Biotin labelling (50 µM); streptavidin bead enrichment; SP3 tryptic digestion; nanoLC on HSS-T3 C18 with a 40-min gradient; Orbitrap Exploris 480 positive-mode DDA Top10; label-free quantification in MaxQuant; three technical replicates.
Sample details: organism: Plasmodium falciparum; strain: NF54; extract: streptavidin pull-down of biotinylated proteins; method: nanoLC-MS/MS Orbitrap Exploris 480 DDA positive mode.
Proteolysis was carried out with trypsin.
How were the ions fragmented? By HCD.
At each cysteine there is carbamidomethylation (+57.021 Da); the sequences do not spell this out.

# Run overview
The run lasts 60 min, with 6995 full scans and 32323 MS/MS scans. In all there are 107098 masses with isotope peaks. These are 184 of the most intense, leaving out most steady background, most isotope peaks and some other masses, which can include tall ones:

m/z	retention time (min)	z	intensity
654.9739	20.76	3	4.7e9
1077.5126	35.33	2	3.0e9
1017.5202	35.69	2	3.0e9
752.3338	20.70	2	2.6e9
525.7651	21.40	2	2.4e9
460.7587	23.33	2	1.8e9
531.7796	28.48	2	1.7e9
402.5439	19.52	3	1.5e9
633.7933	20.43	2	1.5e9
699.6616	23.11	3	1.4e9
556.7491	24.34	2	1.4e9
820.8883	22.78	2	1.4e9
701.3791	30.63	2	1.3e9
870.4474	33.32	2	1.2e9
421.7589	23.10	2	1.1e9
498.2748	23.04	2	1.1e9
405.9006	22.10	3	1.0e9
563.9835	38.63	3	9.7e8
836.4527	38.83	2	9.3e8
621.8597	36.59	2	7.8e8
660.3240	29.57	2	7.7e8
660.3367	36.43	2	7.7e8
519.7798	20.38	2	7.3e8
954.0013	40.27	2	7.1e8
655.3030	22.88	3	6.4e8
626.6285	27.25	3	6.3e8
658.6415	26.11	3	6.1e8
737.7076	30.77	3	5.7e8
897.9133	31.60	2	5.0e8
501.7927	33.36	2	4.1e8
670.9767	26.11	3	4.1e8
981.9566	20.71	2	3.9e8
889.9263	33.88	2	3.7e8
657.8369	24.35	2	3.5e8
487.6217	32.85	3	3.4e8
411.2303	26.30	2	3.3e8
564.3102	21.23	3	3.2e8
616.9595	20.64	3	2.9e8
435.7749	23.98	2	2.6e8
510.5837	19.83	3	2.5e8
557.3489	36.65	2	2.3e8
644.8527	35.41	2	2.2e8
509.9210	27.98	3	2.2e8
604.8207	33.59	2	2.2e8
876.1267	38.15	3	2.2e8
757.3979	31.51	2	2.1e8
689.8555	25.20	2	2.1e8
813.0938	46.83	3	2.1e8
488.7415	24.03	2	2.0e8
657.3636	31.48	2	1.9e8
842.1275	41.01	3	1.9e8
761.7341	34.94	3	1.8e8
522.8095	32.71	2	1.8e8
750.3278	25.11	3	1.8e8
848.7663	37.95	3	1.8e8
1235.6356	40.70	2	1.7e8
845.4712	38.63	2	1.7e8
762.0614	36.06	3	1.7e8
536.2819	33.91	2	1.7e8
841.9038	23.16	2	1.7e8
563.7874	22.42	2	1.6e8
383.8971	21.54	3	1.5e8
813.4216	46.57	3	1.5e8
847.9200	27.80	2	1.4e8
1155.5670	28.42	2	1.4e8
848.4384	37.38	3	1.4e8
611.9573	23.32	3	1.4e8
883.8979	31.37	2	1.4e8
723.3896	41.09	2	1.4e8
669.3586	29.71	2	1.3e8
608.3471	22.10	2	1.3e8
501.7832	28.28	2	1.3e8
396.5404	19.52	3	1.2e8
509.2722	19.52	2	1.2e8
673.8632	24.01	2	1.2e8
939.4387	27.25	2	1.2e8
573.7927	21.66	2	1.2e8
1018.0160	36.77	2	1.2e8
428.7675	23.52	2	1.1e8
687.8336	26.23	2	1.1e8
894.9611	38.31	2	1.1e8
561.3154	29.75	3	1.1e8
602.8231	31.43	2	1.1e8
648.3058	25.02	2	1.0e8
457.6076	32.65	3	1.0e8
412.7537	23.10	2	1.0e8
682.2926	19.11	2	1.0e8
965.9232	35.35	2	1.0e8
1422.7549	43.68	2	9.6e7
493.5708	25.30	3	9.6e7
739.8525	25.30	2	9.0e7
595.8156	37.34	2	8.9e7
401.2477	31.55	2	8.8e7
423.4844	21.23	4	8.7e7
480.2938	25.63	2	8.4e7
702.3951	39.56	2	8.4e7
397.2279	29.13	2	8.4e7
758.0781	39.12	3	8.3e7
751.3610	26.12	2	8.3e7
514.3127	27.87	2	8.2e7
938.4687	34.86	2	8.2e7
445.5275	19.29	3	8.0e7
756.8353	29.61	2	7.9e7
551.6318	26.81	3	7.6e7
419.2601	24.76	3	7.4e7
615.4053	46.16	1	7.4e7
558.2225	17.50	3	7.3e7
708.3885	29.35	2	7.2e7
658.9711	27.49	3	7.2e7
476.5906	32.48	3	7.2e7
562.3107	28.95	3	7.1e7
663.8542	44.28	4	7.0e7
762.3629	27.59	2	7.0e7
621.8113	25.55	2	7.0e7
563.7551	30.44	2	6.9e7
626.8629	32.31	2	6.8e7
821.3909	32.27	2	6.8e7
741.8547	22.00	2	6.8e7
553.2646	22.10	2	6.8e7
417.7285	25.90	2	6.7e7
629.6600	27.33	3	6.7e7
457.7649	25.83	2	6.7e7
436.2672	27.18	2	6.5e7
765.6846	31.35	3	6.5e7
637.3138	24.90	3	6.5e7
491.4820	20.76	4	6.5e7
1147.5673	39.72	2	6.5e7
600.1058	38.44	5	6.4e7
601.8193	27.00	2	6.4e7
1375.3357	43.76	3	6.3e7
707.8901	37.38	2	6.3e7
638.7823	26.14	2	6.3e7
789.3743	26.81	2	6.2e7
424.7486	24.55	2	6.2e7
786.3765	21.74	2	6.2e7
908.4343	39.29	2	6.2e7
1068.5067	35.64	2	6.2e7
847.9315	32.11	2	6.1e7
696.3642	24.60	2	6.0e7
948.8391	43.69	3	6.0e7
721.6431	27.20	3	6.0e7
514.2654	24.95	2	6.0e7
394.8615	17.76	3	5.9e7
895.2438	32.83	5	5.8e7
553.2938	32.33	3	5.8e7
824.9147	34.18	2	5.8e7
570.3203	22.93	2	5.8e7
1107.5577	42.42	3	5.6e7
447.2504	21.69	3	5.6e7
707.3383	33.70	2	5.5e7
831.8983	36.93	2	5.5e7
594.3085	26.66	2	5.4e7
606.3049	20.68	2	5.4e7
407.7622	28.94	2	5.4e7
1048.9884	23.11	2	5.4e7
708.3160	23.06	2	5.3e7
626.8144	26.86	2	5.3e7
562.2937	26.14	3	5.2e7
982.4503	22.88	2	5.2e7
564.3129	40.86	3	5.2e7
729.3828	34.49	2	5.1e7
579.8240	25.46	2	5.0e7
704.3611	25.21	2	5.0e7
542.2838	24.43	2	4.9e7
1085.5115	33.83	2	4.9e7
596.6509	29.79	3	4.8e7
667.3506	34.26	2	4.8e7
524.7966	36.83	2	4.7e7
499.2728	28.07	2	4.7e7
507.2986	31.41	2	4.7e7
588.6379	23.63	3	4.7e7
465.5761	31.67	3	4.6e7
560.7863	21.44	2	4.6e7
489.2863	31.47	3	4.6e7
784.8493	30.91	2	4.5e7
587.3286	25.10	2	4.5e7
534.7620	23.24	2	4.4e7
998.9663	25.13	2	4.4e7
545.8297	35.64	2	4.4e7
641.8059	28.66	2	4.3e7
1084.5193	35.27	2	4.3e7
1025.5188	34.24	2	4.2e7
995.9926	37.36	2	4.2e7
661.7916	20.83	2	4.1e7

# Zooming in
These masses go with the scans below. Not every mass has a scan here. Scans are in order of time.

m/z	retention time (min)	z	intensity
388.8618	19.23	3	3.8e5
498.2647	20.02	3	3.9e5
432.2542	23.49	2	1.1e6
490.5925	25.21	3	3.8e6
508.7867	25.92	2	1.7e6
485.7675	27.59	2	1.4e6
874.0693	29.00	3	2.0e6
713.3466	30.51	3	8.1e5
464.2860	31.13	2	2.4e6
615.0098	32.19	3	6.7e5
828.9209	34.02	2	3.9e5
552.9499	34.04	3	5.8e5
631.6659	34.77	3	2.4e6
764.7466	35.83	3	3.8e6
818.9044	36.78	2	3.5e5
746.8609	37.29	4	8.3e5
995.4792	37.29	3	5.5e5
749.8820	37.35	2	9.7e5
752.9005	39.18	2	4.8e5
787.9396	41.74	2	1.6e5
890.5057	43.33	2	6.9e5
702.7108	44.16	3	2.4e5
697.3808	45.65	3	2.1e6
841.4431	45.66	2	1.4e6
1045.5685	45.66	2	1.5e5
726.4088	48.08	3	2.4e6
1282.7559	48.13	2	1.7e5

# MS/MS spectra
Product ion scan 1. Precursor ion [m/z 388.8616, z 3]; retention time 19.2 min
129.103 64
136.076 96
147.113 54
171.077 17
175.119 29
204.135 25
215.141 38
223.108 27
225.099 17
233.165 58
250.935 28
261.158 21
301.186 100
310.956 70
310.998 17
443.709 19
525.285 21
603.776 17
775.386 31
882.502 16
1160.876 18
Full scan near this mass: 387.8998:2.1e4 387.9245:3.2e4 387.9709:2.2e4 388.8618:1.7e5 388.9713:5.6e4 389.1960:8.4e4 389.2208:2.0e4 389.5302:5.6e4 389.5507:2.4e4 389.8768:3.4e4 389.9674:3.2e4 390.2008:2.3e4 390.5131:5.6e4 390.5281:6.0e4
Explained peaks:
  147.113 y1 +K
  204.135 y2 +G
  301.186 y3 +P
  525.285 y5 +SH
  775.386 y7 +SY
  261.158 b2 +FL
  129.103 y1-H2O
  443.709 y8-H2O++
  233.165 a2
  225.099 internal SH
  136.076 Imm-Y
Ranking:
- FLESYSHPGK (confidence 95%)

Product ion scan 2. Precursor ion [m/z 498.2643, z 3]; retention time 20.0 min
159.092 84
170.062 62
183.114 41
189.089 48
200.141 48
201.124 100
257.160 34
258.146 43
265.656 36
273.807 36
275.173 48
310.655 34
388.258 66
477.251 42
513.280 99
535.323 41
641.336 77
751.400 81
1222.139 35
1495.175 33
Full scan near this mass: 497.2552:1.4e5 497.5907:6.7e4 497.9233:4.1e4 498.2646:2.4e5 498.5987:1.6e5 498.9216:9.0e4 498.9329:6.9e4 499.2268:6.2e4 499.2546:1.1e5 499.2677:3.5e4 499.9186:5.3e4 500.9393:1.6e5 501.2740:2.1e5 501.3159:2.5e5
Explained peaks:
  275.173 y2 +QK
  388.258 y3 +L
  535.323 y4 +F
  751.400 y6 +DT
  513.280 b4
  641.336 b5 +Q
  257.160 y2-H2O
  258.146 y2-NH3
Ranking:
- IRNEQTDTFLQK (confidence 99%)

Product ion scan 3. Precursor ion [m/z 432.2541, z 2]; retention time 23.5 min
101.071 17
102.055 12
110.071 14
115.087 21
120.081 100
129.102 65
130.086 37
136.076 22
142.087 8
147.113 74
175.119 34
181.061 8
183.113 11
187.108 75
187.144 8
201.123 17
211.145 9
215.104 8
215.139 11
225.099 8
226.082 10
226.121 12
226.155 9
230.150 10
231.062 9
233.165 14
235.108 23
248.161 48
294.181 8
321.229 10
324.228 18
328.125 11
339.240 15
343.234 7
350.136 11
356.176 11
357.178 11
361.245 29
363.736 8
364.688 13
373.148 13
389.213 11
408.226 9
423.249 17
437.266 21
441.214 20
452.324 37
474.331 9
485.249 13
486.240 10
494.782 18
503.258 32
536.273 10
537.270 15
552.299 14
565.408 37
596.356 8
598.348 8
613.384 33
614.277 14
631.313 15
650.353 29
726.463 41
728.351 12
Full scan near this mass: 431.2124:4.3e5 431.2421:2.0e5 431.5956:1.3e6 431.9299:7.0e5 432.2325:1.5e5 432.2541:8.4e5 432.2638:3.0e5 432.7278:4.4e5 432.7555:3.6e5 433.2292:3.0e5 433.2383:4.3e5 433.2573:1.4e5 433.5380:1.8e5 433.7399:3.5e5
Explained peaks:
  147.113 y1 +K
  248.161 y2 +T
  361.245 y3 +I
  474.331 y4 +I
  503.258 b4
  129.102 y1-H2O
  130.086 y1-NH3
  230.150 y2-H2O
  343.234 y3-H2O
  225.099 b2-H2O
  226.082 b2-NH3
  373.148 b3-NH3
  485.249 b4-H2O
  486.240 b4-NH3
  101.071 a1
  423.249 prec-H2O++
  120.081 Imm-F
Ranking:
- QNFIITK (confidence 98%)
Another precursor seems to contribute: KPILIPQNVDR (3+, m/z 431.60): y1 175.119, b2 226.155, b3 339.240, y3 389.213, b4 452.324, b5 565.408, y5 631.313

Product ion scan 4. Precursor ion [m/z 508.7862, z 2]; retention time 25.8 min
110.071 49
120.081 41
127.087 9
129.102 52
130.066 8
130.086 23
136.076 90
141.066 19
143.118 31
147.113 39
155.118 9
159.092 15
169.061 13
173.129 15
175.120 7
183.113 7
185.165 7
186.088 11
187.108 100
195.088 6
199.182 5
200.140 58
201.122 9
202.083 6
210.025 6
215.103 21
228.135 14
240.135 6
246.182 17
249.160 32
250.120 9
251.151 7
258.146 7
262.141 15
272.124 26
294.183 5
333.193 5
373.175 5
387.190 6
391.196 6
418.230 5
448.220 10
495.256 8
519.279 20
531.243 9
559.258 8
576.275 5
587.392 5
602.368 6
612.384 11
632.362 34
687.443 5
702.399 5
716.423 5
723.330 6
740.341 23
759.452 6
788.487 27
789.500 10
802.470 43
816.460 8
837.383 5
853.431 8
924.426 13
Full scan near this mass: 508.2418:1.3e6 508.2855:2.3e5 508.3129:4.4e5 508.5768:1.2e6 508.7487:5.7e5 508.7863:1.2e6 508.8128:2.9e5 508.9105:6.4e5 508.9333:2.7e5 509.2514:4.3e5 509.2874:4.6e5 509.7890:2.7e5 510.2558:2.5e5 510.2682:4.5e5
Explained peaks:
  147.113 y1 +K
  246.182 y2 +V
  418.230 y4 +GD
  519.279 y5 +T
  632.362 y6 +I
  802.470 y8 +GI
  215.103 b2 +DV
  272.124 b3 +G
  129.102 y1-H2O
  130.086 y1-NH3
  187.108 a2
  373.175 internal TGDV
  387.190 internal ITGD
Ranking:
- DVGIITGDVK (confidence 99%)
Another precursor seems to contribute: YLNMSNFK (2+, m/z 508.75): y2 294.183, b3 391.196, y4 495.256, y6 740.341, y7 853.431

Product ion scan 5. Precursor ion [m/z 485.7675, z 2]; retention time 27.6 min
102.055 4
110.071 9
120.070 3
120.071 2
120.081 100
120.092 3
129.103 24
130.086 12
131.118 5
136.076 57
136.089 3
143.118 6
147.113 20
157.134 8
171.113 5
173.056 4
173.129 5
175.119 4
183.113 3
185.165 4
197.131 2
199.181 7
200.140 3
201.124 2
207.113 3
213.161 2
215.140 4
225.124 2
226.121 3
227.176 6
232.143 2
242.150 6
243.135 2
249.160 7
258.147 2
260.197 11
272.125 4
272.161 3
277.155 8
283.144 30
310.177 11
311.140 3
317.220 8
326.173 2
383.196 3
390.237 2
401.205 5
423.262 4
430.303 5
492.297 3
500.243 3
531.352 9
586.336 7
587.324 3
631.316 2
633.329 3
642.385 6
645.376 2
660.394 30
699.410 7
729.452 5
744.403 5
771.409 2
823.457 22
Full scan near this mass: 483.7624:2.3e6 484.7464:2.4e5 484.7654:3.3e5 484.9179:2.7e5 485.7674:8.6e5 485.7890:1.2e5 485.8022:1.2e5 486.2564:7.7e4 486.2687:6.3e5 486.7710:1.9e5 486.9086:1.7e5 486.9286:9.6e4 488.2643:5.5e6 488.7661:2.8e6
Explained peaks:
  147.113 y1 +K
  260.197 y2 +I
  317.220 y3 +G
  430.303 y4 +L
  531.352 y5 +T
  660.394 y6 +E
  823.457 y7 +Y
  311.140 b2 +FY
  129.103 y1-H2O
  130.086 y1-NH3
  642.385 y6-H2O
  283.144 a2
  143.118 internal LG-CO
  171.113 internal LG
  197.131 internal TL-H2O
  215.140 internal TL
  272.161 internal TLG
  401.205 internal ETLG
  102.055 Imm-E
  120.081 Imm-F
  136.076 Imm-Y
Ranking:
- FYETLGIK (confidence 99%)

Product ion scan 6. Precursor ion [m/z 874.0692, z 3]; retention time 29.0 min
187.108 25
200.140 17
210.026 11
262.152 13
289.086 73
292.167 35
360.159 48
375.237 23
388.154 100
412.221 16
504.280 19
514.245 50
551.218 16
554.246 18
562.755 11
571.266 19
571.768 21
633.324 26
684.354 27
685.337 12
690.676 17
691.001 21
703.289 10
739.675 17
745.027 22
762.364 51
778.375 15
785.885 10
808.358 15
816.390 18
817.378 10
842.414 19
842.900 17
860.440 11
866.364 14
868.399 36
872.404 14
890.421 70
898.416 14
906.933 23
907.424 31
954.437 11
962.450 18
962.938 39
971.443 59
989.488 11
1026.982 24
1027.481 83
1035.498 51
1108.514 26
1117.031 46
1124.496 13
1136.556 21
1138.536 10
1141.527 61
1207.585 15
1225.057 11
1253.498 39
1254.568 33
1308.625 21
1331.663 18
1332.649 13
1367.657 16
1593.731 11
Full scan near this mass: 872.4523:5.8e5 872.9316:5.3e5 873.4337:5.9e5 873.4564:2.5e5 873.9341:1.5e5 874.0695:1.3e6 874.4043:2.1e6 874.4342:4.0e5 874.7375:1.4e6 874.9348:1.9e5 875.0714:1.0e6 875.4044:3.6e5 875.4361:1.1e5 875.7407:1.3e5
Explained peaks:
  262.152 y2 +SR
  375.237 y3 +I
  504.280 y4 +E
  633.324 y5 +E
  762.364 y6 +E
  890.421 y7 +Q
  1027.481 y8 +H
  514.245 y8++
  1141.527 y9 +N
  571.266 y9++
  684.354 y11++ +LL
  842.414 y14++ +NSD
  906.933 y15++ +E
  971.443 y16++ +E
  1035.498 y17++ +K
  1117.031 y18++ +Y
  816.390 y20+++ +DV
  289.086 b2 +(+42.01)-MD
  388.154 b3 +V
  551.218 b4 +Y
  808.358 b6 +KE
  1253.498 b10
  1593.731 b13 +LLN
  872.404 y7-H2O
  1124.496 y9-NH3
  562.755 y9-NH3++
  898.416 y15-NH3++
  962.450 y16-H2O++
  962.938 y16-NH3++
  1026.982 y17-NH3++
  1108.514 y18-NH3++
  360.159 a3
  868.399 prec-NH3+++
  292.167 internal YK
  571.768 y9++ M+1
Ranking:
- (+42.01)-MDVYKEENSDLLNHQEEEISR (confidence 99%)

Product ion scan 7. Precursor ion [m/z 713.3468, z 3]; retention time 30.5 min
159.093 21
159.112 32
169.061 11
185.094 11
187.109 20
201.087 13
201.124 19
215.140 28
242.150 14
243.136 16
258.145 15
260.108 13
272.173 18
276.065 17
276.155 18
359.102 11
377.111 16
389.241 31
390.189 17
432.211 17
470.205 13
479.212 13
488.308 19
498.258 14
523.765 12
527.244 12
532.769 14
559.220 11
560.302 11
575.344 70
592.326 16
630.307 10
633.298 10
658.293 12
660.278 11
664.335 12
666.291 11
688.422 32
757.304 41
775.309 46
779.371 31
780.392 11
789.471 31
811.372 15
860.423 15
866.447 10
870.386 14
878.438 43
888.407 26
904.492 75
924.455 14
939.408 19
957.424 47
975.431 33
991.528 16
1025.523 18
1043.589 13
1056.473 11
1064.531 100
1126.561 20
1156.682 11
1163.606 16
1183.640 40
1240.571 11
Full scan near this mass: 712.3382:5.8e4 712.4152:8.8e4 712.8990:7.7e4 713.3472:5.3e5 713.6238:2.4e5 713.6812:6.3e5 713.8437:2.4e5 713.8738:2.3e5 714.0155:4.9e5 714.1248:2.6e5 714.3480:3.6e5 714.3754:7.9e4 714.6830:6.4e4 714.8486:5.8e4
Explained peaks:
  276.155 y2 +EK
  389.241 y3 +I
  488.308 y4 +V
  575.344 y5 +S
  688.422 y6 +I
  789.471 y7 +T
  904.492 y8 +D
  1064.531 y9 +C
  532.769 y9++
  1163.606 y10 +V
  660.278 b6
  775.309 b7 +D
  888.407 b8 +I
  975.431 b9 +S
  258.145 y2-H2O
  523.765 y9-H2O++
  527.244 b5-H2O
  757.304 b7-H2O
  870.386 b8-H2O
  957.424 b9-H2O
  479.212 b9-H2O++
  1056.473 b10-H2O
  159.112 internal SV-CO
  187.109 internal SV
  201.124 internal IS
  215.140 internal TI
  243.136 internal IE
  260.108 internal VC
  276.065 internal CD
  359.102 internal CDT-H2O
  377.111 internal CDT
Ranking:
- ETDKADDISVCDTISVIEK (confidence 99%)

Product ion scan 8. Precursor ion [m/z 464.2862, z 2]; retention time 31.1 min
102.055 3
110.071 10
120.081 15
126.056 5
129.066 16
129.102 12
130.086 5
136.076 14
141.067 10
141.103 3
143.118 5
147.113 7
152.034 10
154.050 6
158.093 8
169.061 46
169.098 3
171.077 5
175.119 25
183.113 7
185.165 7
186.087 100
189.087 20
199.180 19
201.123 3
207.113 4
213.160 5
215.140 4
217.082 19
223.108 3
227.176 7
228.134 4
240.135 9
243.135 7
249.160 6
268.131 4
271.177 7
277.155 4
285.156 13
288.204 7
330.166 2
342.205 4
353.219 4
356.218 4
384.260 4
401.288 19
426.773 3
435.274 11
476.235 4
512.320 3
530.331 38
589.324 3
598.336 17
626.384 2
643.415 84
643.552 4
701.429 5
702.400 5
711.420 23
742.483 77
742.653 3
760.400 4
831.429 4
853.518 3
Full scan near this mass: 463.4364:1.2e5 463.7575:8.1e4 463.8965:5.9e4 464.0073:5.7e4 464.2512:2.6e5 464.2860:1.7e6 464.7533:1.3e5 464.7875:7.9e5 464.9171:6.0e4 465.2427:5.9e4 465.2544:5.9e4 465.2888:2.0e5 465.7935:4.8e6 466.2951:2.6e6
Explained peaks:
  175.119 y1 +R
  288.204 y2 +L
  401.288 y3 +L
  530.331 y4 +E
  643.415 y5 +L
  742.483 y6 +V
  186.087 b2 +GQ
  285.156 b3 +V
  271.177 y2-NH3
  384.260 y3-NH3
  512.320 y4-H2O
  626.384 y5-NH3
  853.518 y7-NH3
  426.773 y7-H2O++
  169.061 b2-NH3
  268.131 b3-NH3
  158.093 a2
  185.165 internal VL-CO
  199.180 internal LL-CO
  213.160 internal VL
  215.140 internal LE-CO
  227.176 internal LL
  228.134 internal QV
  243.135 internal LE
  342.205 internal VLE
  356.218 internal LEL
  102.055 Imm-E
Ranking:
- GQVLELLR (confidence 99%)
Another precursor seems to contribute: SELYLFR (2+, m/z 464.25): b2 217.082, b3 330.166, y3 435.274, y4 598.336, y5 711.420

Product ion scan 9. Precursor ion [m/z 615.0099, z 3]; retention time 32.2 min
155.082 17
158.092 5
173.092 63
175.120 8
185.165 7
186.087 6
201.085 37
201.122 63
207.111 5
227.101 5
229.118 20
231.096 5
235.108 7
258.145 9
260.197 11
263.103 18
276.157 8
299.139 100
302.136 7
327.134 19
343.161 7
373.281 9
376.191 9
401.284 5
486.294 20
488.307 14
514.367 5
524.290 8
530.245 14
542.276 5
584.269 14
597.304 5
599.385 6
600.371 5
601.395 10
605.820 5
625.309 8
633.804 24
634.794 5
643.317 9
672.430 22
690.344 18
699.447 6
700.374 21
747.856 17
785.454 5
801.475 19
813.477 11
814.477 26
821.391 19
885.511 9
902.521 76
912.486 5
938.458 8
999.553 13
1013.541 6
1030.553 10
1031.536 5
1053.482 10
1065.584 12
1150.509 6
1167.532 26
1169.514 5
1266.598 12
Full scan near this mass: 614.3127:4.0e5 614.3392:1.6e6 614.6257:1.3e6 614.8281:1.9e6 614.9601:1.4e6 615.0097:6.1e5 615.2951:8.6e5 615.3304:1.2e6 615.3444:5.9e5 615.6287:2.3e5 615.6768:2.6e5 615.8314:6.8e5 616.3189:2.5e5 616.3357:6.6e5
Explained peaks:
  175.120 y1 +R
  401.284 y3 +IL
  514.367 y4 +I
  814.477 y7 +NGE
  1030.553 y9 +SE
  700.374 b6
  813.477 b7 +I
  158.092 y1-NH3
  1013.541 y9-NH3
Ranking:
- LREPGFISENGEIILR (confidence 90%)
Another precursor seems to contribute: YYTEAIDLIK (2+, m/z 614.83): y2 260.197, b2 327.134, y3 373.281, y4 488.307, y5 601.395, y6 672.430, y7 801.475, y8 902.521, y9 1065.584

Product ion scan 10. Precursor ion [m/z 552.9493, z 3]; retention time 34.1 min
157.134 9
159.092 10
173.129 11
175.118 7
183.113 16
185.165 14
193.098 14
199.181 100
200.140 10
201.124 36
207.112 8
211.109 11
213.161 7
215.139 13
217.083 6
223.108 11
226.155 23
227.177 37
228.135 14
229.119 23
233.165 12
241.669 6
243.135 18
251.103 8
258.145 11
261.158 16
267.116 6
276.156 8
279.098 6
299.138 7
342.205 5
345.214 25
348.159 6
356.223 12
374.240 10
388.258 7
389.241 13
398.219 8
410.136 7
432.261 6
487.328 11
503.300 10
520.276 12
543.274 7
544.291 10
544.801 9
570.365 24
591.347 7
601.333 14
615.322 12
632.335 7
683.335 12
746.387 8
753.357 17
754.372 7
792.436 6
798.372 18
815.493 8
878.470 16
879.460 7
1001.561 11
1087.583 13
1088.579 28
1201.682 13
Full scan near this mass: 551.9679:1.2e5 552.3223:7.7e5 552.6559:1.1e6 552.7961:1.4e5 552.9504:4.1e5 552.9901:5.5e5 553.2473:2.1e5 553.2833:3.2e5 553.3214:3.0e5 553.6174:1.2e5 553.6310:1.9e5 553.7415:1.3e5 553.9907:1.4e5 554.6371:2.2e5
Explained peaks:
  276.156 y2 +EK
  389.241 y3 +L
  520.276 y4 +M
  683.335 y5 +Y
  798.372 y6 +D
  356.223 b3 +KLN
  503.300 b4 +F
  632.335 b5 +E
  746.387 b6 +N
  258.145 y2-H2O
  615.322 b5-NH3
Ranking:
- KLNFENLDYMLEK (confidence 90%)

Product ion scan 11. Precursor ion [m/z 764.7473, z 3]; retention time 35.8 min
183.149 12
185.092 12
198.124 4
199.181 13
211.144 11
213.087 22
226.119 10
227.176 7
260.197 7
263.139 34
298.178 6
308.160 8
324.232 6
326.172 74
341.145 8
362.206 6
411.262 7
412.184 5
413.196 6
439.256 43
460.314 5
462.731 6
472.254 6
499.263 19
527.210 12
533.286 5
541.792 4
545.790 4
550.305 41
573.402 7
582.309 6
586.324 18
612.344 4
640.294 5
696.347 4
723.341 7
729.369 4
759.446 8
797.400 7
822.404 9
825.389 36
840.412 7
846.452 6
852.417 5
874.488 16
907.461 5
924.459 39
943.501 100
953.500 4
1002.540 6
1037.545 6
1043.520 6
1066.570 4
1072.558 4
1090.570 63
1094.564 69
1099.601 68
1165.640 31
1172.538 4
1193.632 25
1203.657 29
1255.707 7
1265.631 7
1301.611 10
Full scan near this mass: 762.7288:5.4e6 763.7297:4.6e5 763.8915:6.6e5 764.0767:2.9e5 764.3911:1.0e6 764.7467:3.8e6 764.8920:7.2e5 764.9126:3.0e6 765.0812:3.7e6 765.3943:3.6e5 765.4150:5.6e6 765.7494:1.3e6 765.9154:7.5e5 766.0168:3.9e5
Explained peaks:
  260.197 y2 +IK
  460.314 y4 +TV
  573.402 y5 +L
  874.488 y8 +DAD
  1002.540 y9 +Q
  1099.601 y10 +P
  550.305 y10++
  533.286 b4
  696.347 b5 +Y
  825.389 b6 +E
  413.196 b6++
  924.459 b7 +V
  462.731 b7++
  1037.545 b8 +L
  1094.564 b9 +G
  1193.632 b10 +V
  541.792 y10-NH3++
  953.500 y17-NH3++
  797.400 a6
  1066.570 a9
  1165.640 a10
  341.145 internal PQD
  412.184 internal PQDA
  527.210 internal PQDAD
  640.294 internal PQDADL
Ranking:
- RVNYYEVLGVPQDADLTVIK (confidence 99%)

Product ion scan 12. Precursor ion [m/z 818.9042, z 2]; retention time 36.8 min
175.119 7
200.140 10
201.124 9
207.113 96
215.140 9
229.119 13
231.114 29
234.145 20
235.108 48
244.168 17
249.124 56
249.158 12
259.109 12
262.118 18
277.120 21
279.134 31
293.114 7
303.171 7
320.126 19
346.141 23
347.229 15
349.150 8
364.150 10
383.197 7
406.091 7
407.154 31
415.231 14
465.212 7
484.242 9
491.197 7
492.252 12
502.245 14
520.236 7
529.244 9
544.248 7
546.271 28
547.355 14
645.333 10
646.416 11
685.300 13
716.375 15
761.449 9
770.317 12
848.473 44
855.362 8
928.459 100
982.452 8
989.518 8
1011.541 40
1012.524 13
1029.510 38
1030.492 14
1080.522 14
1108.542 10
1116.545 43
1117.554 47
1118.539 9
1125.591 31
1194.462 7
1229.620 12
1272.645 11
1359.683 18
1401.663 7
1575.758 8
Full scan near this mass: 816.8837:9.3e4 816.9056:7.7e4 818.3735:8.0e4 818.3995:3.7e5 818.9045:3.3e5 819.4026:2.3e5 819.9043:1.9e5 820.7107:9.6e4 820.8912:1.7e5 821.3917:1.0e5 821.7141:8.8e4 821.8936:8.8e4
Explained peaks:
  234.145 y2 +SK
  347.229 y3 +L
  547.355 y5 +SL
  646.416 y6 +V
  761.449 y7 +D
  848.473 y8 +S
  1011.541 y9 +Y
  1125.591 y10 +N
  1272.645 y11 +F
  1359.683 y12 +S
  277.120 b2 +EF
  364.150 b3 +S
  1108.542 y10-NH3
  259.109 b2-H2O
  346.141 b3-H2O
  770.317 b6-H2O
  249.124 a2
  349.150 internal SFN
Ranking:
- EFSFNYSDVSLLSK via the M+1 peak (confidence 99%)

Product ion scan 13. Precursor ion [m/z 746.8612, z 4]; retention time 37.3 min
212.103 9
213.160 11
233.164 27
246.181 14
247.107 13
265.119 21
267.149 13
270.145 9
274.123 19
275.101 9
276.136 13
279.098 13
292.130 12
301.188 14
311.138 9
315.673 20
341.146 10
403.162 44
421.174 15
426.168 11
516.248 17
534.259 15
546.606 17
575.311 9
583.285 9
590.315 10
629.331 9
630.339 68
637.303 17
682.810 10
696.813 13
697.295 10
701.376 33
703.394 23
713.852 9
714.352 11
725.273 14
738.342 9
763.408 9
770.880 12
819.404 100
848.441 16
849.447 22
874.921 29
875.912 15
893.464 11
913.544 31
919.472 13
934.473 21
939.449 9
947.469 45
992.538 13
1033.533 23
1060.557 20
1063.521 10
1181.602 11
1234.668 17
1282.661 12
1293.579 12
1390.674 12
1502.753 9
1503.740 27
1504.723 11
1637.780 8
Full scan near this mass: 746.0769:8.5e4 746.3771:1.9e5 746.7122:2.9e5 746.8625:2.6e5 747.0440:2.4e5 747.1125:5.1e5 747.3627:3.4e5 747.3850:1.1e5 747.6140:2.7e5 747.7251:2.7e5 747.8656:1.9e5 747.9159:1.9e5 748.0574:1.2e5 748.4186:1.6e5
Explained peaks:
  246.181 y2 +VK
  575.311 y5 +DDV
  703.394 y6 +K
  913.544 y8 +PL
  713.852 y12++
  770.880 y13++ +N
  1637.780 y14 +P
  819.404 y14++
  546.606 y14+++
  421.174 b3 +EYQ
  534.259 b4 +I
  874.921 y15-NH3++
  275.101 b2-H2O
  403.162 b3-H2O
  516.248 b4-H2O
  629.331 b5-H2O
  265.119 a2
  341.146 internal PNE
  426.168 internal DYF
  725.273 internal PNECSH
  714.352 y12++ M+1
Ranking:
- EYQIIDYFFQPNECSHPLKDDVVK (confidence 90%)
Another precursor seems to contribute: ICSVFKPLDEEAFAPFNPR (3+, m/z 746.38): b2 274.123, y5 630.339, y6 701.376, y7 848.441, b9 1060.557

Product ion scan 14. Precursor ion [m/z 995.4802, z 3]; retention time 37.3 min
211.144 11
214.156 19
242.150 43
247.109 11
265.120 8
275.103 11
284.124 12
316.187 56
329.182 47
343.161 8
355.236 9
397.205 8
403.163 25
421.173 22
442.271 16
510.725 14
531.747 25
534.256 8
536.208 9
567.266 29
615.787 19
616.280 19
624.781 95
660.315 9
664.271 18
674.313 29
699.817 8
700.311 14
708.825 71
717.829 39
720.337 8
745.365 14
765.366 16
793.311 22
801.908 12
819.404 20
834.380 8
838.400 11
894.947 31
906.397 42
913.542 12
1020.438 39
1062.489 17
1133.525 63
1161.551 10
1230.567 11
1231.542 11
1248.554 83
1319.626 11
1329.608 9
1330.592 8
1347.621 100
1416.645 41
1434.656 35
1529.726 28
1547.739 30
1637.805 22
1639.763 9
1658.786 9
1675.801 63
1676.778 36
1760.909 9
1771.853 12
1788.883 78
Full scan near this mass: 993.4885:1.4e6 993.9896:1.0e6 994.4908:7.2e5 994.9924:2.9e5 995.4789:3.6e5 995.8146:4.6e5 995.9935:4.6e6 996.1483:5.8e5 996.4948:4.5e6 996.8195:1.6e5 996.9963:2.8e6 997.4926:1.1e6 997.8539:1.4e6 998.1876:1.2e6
Same neutral mass as scan 13, at another charge and at about the same time. Recurring here: scan 13's b3, b4, y8, y14 and y14++.
Explained peaks:
  913.542 y8
  1637.805 y14
  819.404 y14++
  421.173 b3 +EYQ
  534.256 b4 +I
  1347.621 b10
  442.271 y4-H2O
  275.103 b2-H2O
  403.163 b3-H2O
  1329.608 b10-H2O
  1330.592 b10-NH3
  265.120 a2
  1319.626 a10
Ranking:
- EYQIIDYFFQPNECSHPLKDDVVK (confidence 60%)

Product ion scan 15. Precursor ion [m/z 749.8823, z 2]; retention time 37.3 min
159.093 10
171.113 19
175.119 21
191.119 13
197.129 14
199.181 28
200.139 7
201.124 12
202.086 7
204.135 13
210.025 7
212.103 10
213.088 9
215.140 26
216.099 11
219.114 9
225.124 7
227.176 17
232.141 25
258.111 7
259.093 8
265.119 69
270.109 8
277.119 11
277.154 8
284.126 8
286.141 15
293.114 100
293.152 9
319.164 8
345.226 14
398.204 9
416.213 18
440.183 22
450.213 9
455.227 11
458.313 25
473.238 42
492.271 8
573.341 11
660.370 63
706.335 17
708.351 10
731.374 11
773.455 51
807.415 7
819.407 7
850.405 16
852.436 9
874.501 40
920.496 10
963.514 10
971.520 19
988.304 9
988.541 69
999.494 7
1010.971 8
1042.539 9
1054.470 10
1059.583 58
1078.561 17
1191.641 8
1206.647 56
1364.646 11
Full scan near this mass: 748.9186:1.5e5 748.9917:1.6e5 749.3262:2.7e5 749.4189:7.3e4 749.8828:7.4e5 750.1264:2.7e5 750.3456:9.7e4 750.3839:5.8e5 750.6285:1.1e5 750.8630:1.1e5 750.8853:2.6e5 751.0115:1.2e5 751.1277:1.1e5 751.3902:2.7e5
Explained peaks:
  175.119 y1 +R
  232.141 y2 +G
  345.226 y3 +I
  458.313 y4 +I
  573.341 y5 +D
  660.370 y6 +S
  773.455 y7 +I
  874.501 y8 +T
  988.541 y9 +N
  1059.583 y10 +A
  1206.647 y11 +F
  293.114 b2 +YE
  440.183 b3 +F
  971.520 y9-NH3
  265.119 a2
  171.113 internal IG
  191.119 internal FA-CO
  197.129 internal TI-H2O
  199.181 internal II-CO
  201.124 internal IS
  215.140 internal TI
  216.099 internal NT
  219.114 internal FA
  227.176 internal II
  277.119 internal EF
  416.213 internal NTIS
Ranking:
- YEFANTISDIIGR (confidence 99%)

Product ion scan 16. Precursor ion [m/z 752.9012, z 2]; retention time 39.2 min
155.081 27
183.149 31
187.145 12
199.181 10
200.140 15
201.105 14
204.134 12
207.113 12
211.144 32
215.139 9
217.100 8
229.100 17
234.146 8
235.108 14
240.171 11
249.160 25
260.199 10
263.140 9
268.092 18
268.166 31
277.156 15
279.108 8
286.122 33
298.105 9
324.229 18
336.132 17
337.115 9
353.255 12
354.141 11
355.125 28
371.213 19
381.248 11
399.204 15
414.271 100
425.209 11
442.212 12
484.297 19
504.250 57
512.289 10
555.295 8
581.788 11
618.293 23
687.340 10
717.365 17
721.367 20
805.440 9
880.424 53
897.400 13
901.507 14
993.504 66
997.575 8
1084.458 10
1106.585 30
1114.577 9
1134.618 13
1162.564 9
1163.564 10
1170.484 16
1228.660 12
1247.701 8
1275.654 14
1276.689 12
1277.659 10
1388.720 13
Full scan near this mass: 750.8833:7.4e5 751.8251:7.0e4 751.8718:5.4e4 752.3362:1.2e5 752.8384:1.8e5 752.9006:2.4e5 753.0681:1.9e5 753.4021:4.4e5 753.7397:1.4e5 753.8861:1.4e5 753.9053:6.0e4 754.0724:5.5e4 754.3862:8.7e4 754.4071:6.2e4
Explained peaks:
  504.250 y4
  618.293 y5 +N
  717.365 y6 +V
  880.424 y7 +Y
  993.504 y8 +I
  1106.585 y9 +L
  286.122 b3 +MGP
  399.204 b4 +L
  512.289 b5 +L
  371.213 a4
  484.297 a5
  268.166 internal GPL
  324.229 internal PLL
  381.248 internal GPLL
  442.212 internal VNPM
Ranking:
- MGPLLIYVNPMEK (confidence 95%)

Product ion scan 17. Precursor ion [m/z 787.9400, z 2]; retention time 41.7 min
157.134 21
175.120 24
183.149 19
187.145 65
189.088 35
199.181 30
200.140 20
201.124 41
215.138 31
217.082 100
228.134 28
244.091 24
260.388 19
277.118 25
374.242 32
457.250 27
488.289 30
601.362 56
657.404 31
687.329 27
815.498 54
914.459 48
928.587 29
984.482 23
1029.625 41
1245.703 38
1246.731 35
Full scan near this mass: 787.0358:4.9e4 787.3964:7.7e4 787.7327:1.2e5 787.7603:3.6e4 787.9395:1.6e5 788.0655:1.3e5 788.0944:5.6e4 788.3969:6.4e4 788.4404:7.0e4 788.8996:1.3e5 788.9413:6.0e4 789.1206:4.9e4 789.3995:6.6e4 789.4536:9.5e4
Explained peaks:
  374.242 y3 +NLK
  488.289 y4 +N
  601.362 y5 +L
  815.498 y7 +TI
  928.587 y8 +L
  1029.625 y9 +T
  1245.703 y11 +SE
  217.082 b2 +SE
  189.088 a2
  187.145 internal TL-CO
  200.140 internal LN-CO
  201.124 internal LS
  215.138 internal TL
  228.134 internal LN
Ranking:
- SELSETLTILNNLK (confidence 99%)

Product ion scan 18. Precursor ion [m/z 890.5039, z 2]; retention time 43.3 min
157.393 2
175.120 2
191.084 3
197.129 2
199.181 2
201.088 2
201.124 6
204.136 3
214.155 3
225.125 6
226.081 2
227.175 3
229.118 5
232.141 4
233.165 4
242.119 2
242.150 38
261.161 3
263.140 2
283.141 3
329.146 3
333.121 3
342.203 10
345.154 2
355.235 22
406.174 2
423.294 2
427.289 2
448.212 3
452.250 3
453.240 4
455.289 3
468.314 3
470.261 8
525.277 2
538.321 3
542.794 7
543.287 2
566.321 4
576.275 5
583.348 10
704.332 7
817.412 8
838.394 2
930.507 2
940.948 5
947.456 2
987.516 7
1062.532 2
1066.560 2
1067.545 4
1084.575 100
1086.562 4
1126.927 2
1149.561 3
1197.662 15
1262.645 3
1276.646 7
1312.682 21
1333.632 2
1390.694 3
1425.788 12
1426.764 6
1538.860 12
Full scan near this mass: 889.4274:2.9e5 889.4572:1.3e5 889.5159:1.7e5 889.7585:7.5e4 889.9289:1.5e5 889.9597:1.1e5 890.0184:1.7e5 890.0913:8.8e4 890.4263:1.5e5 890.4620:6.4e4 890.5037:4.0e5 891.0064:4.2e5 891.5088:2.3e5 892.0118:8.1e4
Explained peaks:
  175.120 y1 +R
  232.141 y2 +G
  448.212 y4 +SE
  576.275 y6 +GA
  704.332 y7 +Q
  817.412 y8 +I
  930.507 y9 +I
  987.516 y10 +G
  1084.575 y11 +P
  542.794 y11++
  1197.662 y12 +L
  1312.682 y13 +D
  1425.788 y14 +L
  1538.860 y15 +L
  242.150 b2 +IQ
  355.235 b3 +L
  468.314 b4 +L
  583.348 b5 +D
  1066.560 y11-H2O
  1067.545 y11-NH3
  225.125 b2-NH3
  566.321 b5-NH3
  214.155 a2
  199.181 internal LL-CO
  201.124 internal LD-CO
  227.175 internal LL
  229.118 internal LD
  342.203 internal LLD
  455.289 internal LLDL
  470.261 internal QLLD
Ranking:
- IQLLDLPGIIQGASEGR (confidence 99%)

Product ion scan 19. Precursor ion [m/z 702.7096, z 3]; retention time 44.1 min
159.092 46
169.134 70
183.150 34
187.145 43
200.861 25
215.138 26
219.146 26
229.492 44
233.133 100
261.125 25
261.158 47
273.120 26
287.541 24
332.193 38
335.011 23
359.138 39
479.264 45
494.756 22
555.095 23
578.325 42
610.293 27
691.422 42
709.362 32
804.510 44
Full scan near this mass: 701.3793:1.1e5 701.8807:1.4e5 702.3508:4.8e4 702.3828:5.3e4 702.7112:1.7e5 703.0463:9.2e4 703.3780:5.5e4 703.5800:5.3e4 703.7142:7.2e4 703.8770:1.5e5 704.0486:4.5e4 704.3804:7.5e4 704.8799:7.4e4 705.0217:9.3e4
Explained peaks:
  261.158 y2 +NK
  332.193 y3 +A
  479.264 y4 +F
  578.325 y5 +V
  691.422 y6 +L
  804.510 y7 +I
  261.125 b2 +M(+15.99)I
  233.133 a2
Ranking:
- M(+15.99)INEEELKDAIILVFANK (confidence 90%)

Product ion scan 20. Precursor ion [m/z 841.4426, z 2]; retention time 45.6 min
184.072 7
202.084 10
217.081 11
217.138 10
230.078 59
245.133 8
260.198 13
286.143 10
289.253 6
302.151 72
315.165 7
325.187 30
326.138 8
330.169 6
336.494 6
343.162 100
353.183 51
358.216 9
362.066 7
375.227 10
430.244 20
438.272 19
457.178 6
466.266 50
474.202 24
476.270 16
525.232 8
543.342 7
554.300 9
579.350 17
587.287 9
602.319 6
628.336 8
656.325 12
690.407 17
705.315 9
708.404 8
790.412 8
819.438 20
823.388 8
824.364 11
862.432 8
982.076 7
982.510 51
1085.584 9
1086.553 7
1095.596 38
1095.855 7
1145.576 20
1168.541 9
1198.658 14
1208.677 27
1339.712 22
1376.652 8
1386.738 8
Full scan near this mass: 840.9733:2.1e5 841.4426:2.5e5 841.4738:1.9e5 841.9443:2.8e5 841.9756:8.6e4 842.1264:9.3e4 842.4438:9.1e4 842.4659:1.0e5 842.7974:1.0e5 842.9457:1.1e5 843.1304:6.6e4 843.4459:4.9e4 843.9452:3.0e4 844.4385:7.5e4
Explained peaks:
  260.198 y2 +IK
  375.227 y3 +D
  476.270 y4 +T
  690.407 y6 +TI
  819.438 y7 +E
  982.510 y8 +Y
  1095.596 y9 +L
  1208.677 y10 +L
  1339.712 y11 +M
  230.078 b2 +ND
  343.162 b3 +I
  474.202 b4 +M
  587.287 b5 +L
  326.138 b3-NH3
  457.178 b4-NH3
  202.084 a2
  315.165 a3
  217.081 internal TD
  217.138 internal IM-CO
  245.133 internal IM
  330.169 internal ITD
  358.216 internal IML
Ranking:
- NDIMLLYETITDIK (confidence 99%)

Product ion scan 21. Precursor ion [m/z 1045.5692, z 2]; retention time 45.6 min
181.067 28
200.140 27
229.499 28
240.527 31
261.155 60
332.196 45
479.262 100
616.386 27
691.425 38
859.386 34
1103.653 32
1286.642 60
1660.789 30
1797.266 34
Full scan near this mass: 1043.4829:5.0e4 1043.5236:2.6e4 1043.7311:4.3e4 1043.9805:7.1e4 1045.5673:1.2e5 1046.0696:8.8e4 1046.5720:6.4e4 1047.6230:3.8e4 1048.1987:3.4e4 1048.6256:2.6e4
Compared with scan 19, the neutral mass is about 15.98 Da lighter. Recurring here: scan 19's y2, y3, y4 and y6.
Explained peaks:
  261.155 y2 +NK
  332.196 y3 +A
  479.262 y4 +F
  691.425 y6 +LV
  1103.653 y10
  616.386 y11++ +K
  859.386 b7
  1286.642 b11
Ranking:
- MINEEELKDAIILVFANK (confidence 90%)

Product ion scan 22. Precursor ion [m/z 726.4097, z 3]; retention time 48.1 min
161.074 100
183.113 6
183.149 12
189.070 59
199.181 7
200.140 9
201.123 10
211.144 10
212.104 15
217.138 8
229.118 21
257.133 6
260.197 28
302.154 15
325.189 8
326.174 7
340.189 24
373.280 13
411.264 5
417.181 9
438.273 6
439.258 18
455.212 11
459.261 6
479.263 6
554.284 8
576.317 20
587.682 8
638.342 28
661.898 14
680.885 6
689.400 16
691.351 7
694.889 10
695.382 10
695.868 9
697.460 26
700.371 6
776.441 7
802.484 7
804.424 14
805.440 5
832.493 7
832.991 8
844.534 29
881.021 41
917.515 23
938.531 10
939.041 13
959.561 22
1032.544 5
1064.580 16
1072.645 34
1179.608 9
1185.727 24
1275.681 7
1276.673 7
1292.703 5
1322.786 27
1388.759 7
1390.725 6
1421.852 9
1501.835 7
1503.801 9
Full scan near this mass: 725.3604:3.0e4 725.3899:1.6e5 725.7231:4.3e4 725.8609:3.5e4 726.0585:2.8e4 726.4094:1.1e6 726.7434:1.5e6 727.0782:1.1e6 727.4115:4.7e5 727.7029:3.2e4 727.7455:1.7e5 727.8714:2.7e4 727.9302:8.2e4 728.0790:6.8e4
Explained peaks:
  260.197 y2 +IK
  373.280 y3 +I
  697.460 y6 +PNI
  844.534 y7 +F
  959.561 y8 +D
  1072.645 y9 +L
  1185.727 y10 +L
  1322.786 y11 +H
  661.898 y11++
  1421.852 y12 +V
  832.493 y14++ +LE
  881.021 y15++ +P
  938.531 y16++ +D
  189.070 b2 +GM
  302.154 b3 +L
  417.181 b4 +D
  161.074 a2
  183.149 internal PL-CO
  201.123 internal LD-CO
  211.144 internal PL
  212.104 internal PN
  229.118 internal LD
  325.189 internal PNI
  326.174 internal LDP
  340.189 internal PLE
  438.273 internal PNII
  439.258 internal LDPL
  455.212 internal DPLE
  479.263 internal LEVH
  576.317 internal PLEVH
  689.400 internal PLEVHL
  832.991 y14++ M+1
Ranking:
- GMLDPLEVHLLDFPNIIIK (confidence 99%)

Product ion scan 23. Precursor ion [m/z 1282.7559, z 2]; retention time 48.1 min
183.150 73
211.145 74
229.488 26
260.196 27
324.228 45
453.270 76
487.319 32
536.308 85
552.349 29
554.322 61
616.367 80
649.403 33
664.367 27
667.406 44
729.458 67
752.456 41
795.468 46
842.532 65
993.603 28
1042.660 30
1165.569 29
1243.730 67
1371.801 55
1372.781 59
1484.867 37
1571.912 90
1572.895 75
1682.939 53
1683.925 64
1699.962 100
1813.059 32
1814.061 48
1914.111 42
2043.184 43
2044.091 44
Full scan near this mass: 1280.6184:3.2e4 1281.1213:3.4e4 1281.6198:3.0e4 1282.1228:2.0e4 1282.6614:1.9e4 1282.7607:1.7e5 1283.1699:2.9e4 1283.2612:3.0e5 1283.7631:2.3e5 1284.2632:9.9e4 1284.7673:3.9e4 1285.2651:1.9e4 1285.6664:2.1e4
Explained peaks:
  260.196 y2 +LK
  487.319 y4 +NL
  616.367 y5 +E
  729.458 y6 +L
  842.532 y7 +I
  1042.660 y9 +SI
  1243.730 y11 +NS
  1371.801 y12 +Q
  1484.867 y13 +L
  1571.912 y14 +S
  1699.962 y15 +Q
  1813.059 y16 +I
  1914.111 y17 +T
  752.456 b7
  993.603 b9 +IQ
  1682.939 y15-NH3
  183.150 internal PL-CO
  211.145 internal PL
  324.228 internal PLL
  453.270 internal PLLE
  554.322 internal PLLET
  667.406 internal PLLETI
  1814.061 y16 M+1
Ranking:
- VVPLLETIQSLQNSSIILENLLK (confidence 99%)

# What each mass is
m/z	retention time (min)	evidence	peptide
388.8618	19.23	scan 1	FLESYSHPGK
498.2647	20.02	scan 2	IRNEQTDTFLQK
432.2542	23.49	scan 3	QNFIITK
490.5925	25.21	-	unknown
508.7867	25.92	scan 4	DVGIITGDVK
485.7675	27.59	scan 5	FYETLGIK
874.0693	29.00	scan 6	(+42.01)-MDVYKEENSDLLNHQEEEISR
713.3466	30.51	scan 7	ETDKADDISVCDTISVIEK
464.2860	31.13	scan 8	GQVLELLR
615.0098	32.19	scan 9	LREPGFISENGEIILR
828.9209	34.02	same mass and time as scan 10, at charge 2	KLNFENLDYMLEK
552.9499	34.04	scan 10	KLNFENLDYMLEK
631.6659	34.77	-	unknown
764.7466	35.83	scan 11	RVNYYEVLGVPQDADLTVIK
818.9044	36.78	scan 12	EFSFNYSDVSLLSK via the M+1 peak
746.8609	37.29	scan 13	EYQIIDYFFQPNECSHPLKDDVVK
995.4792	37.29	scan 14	EYQIIDYFFQPNECSHPLKDDVVK (uncertain)
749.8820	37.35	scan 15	YEFANTISDIIGR
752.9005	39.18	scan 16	MGPLLIYVNPMEK
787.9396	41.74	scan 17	SELSETLTILNNLK
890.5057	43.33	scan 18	IQLLDLPGIIQGASEGR
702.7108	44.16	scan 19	M(+15.99)INEEELKDAIILVFANK
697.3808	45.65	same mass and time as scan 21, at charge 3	MINEEELKDAIILVFANK
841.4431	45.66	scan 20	NDIMLLYETITDIK
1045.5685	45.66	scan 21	MINEEELKDAIILVFANK
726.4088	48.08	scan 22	GMLDPLEVHLLDFPNIIIK
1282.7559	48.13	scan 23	VVPLLETIQSLQNSSIILENLLK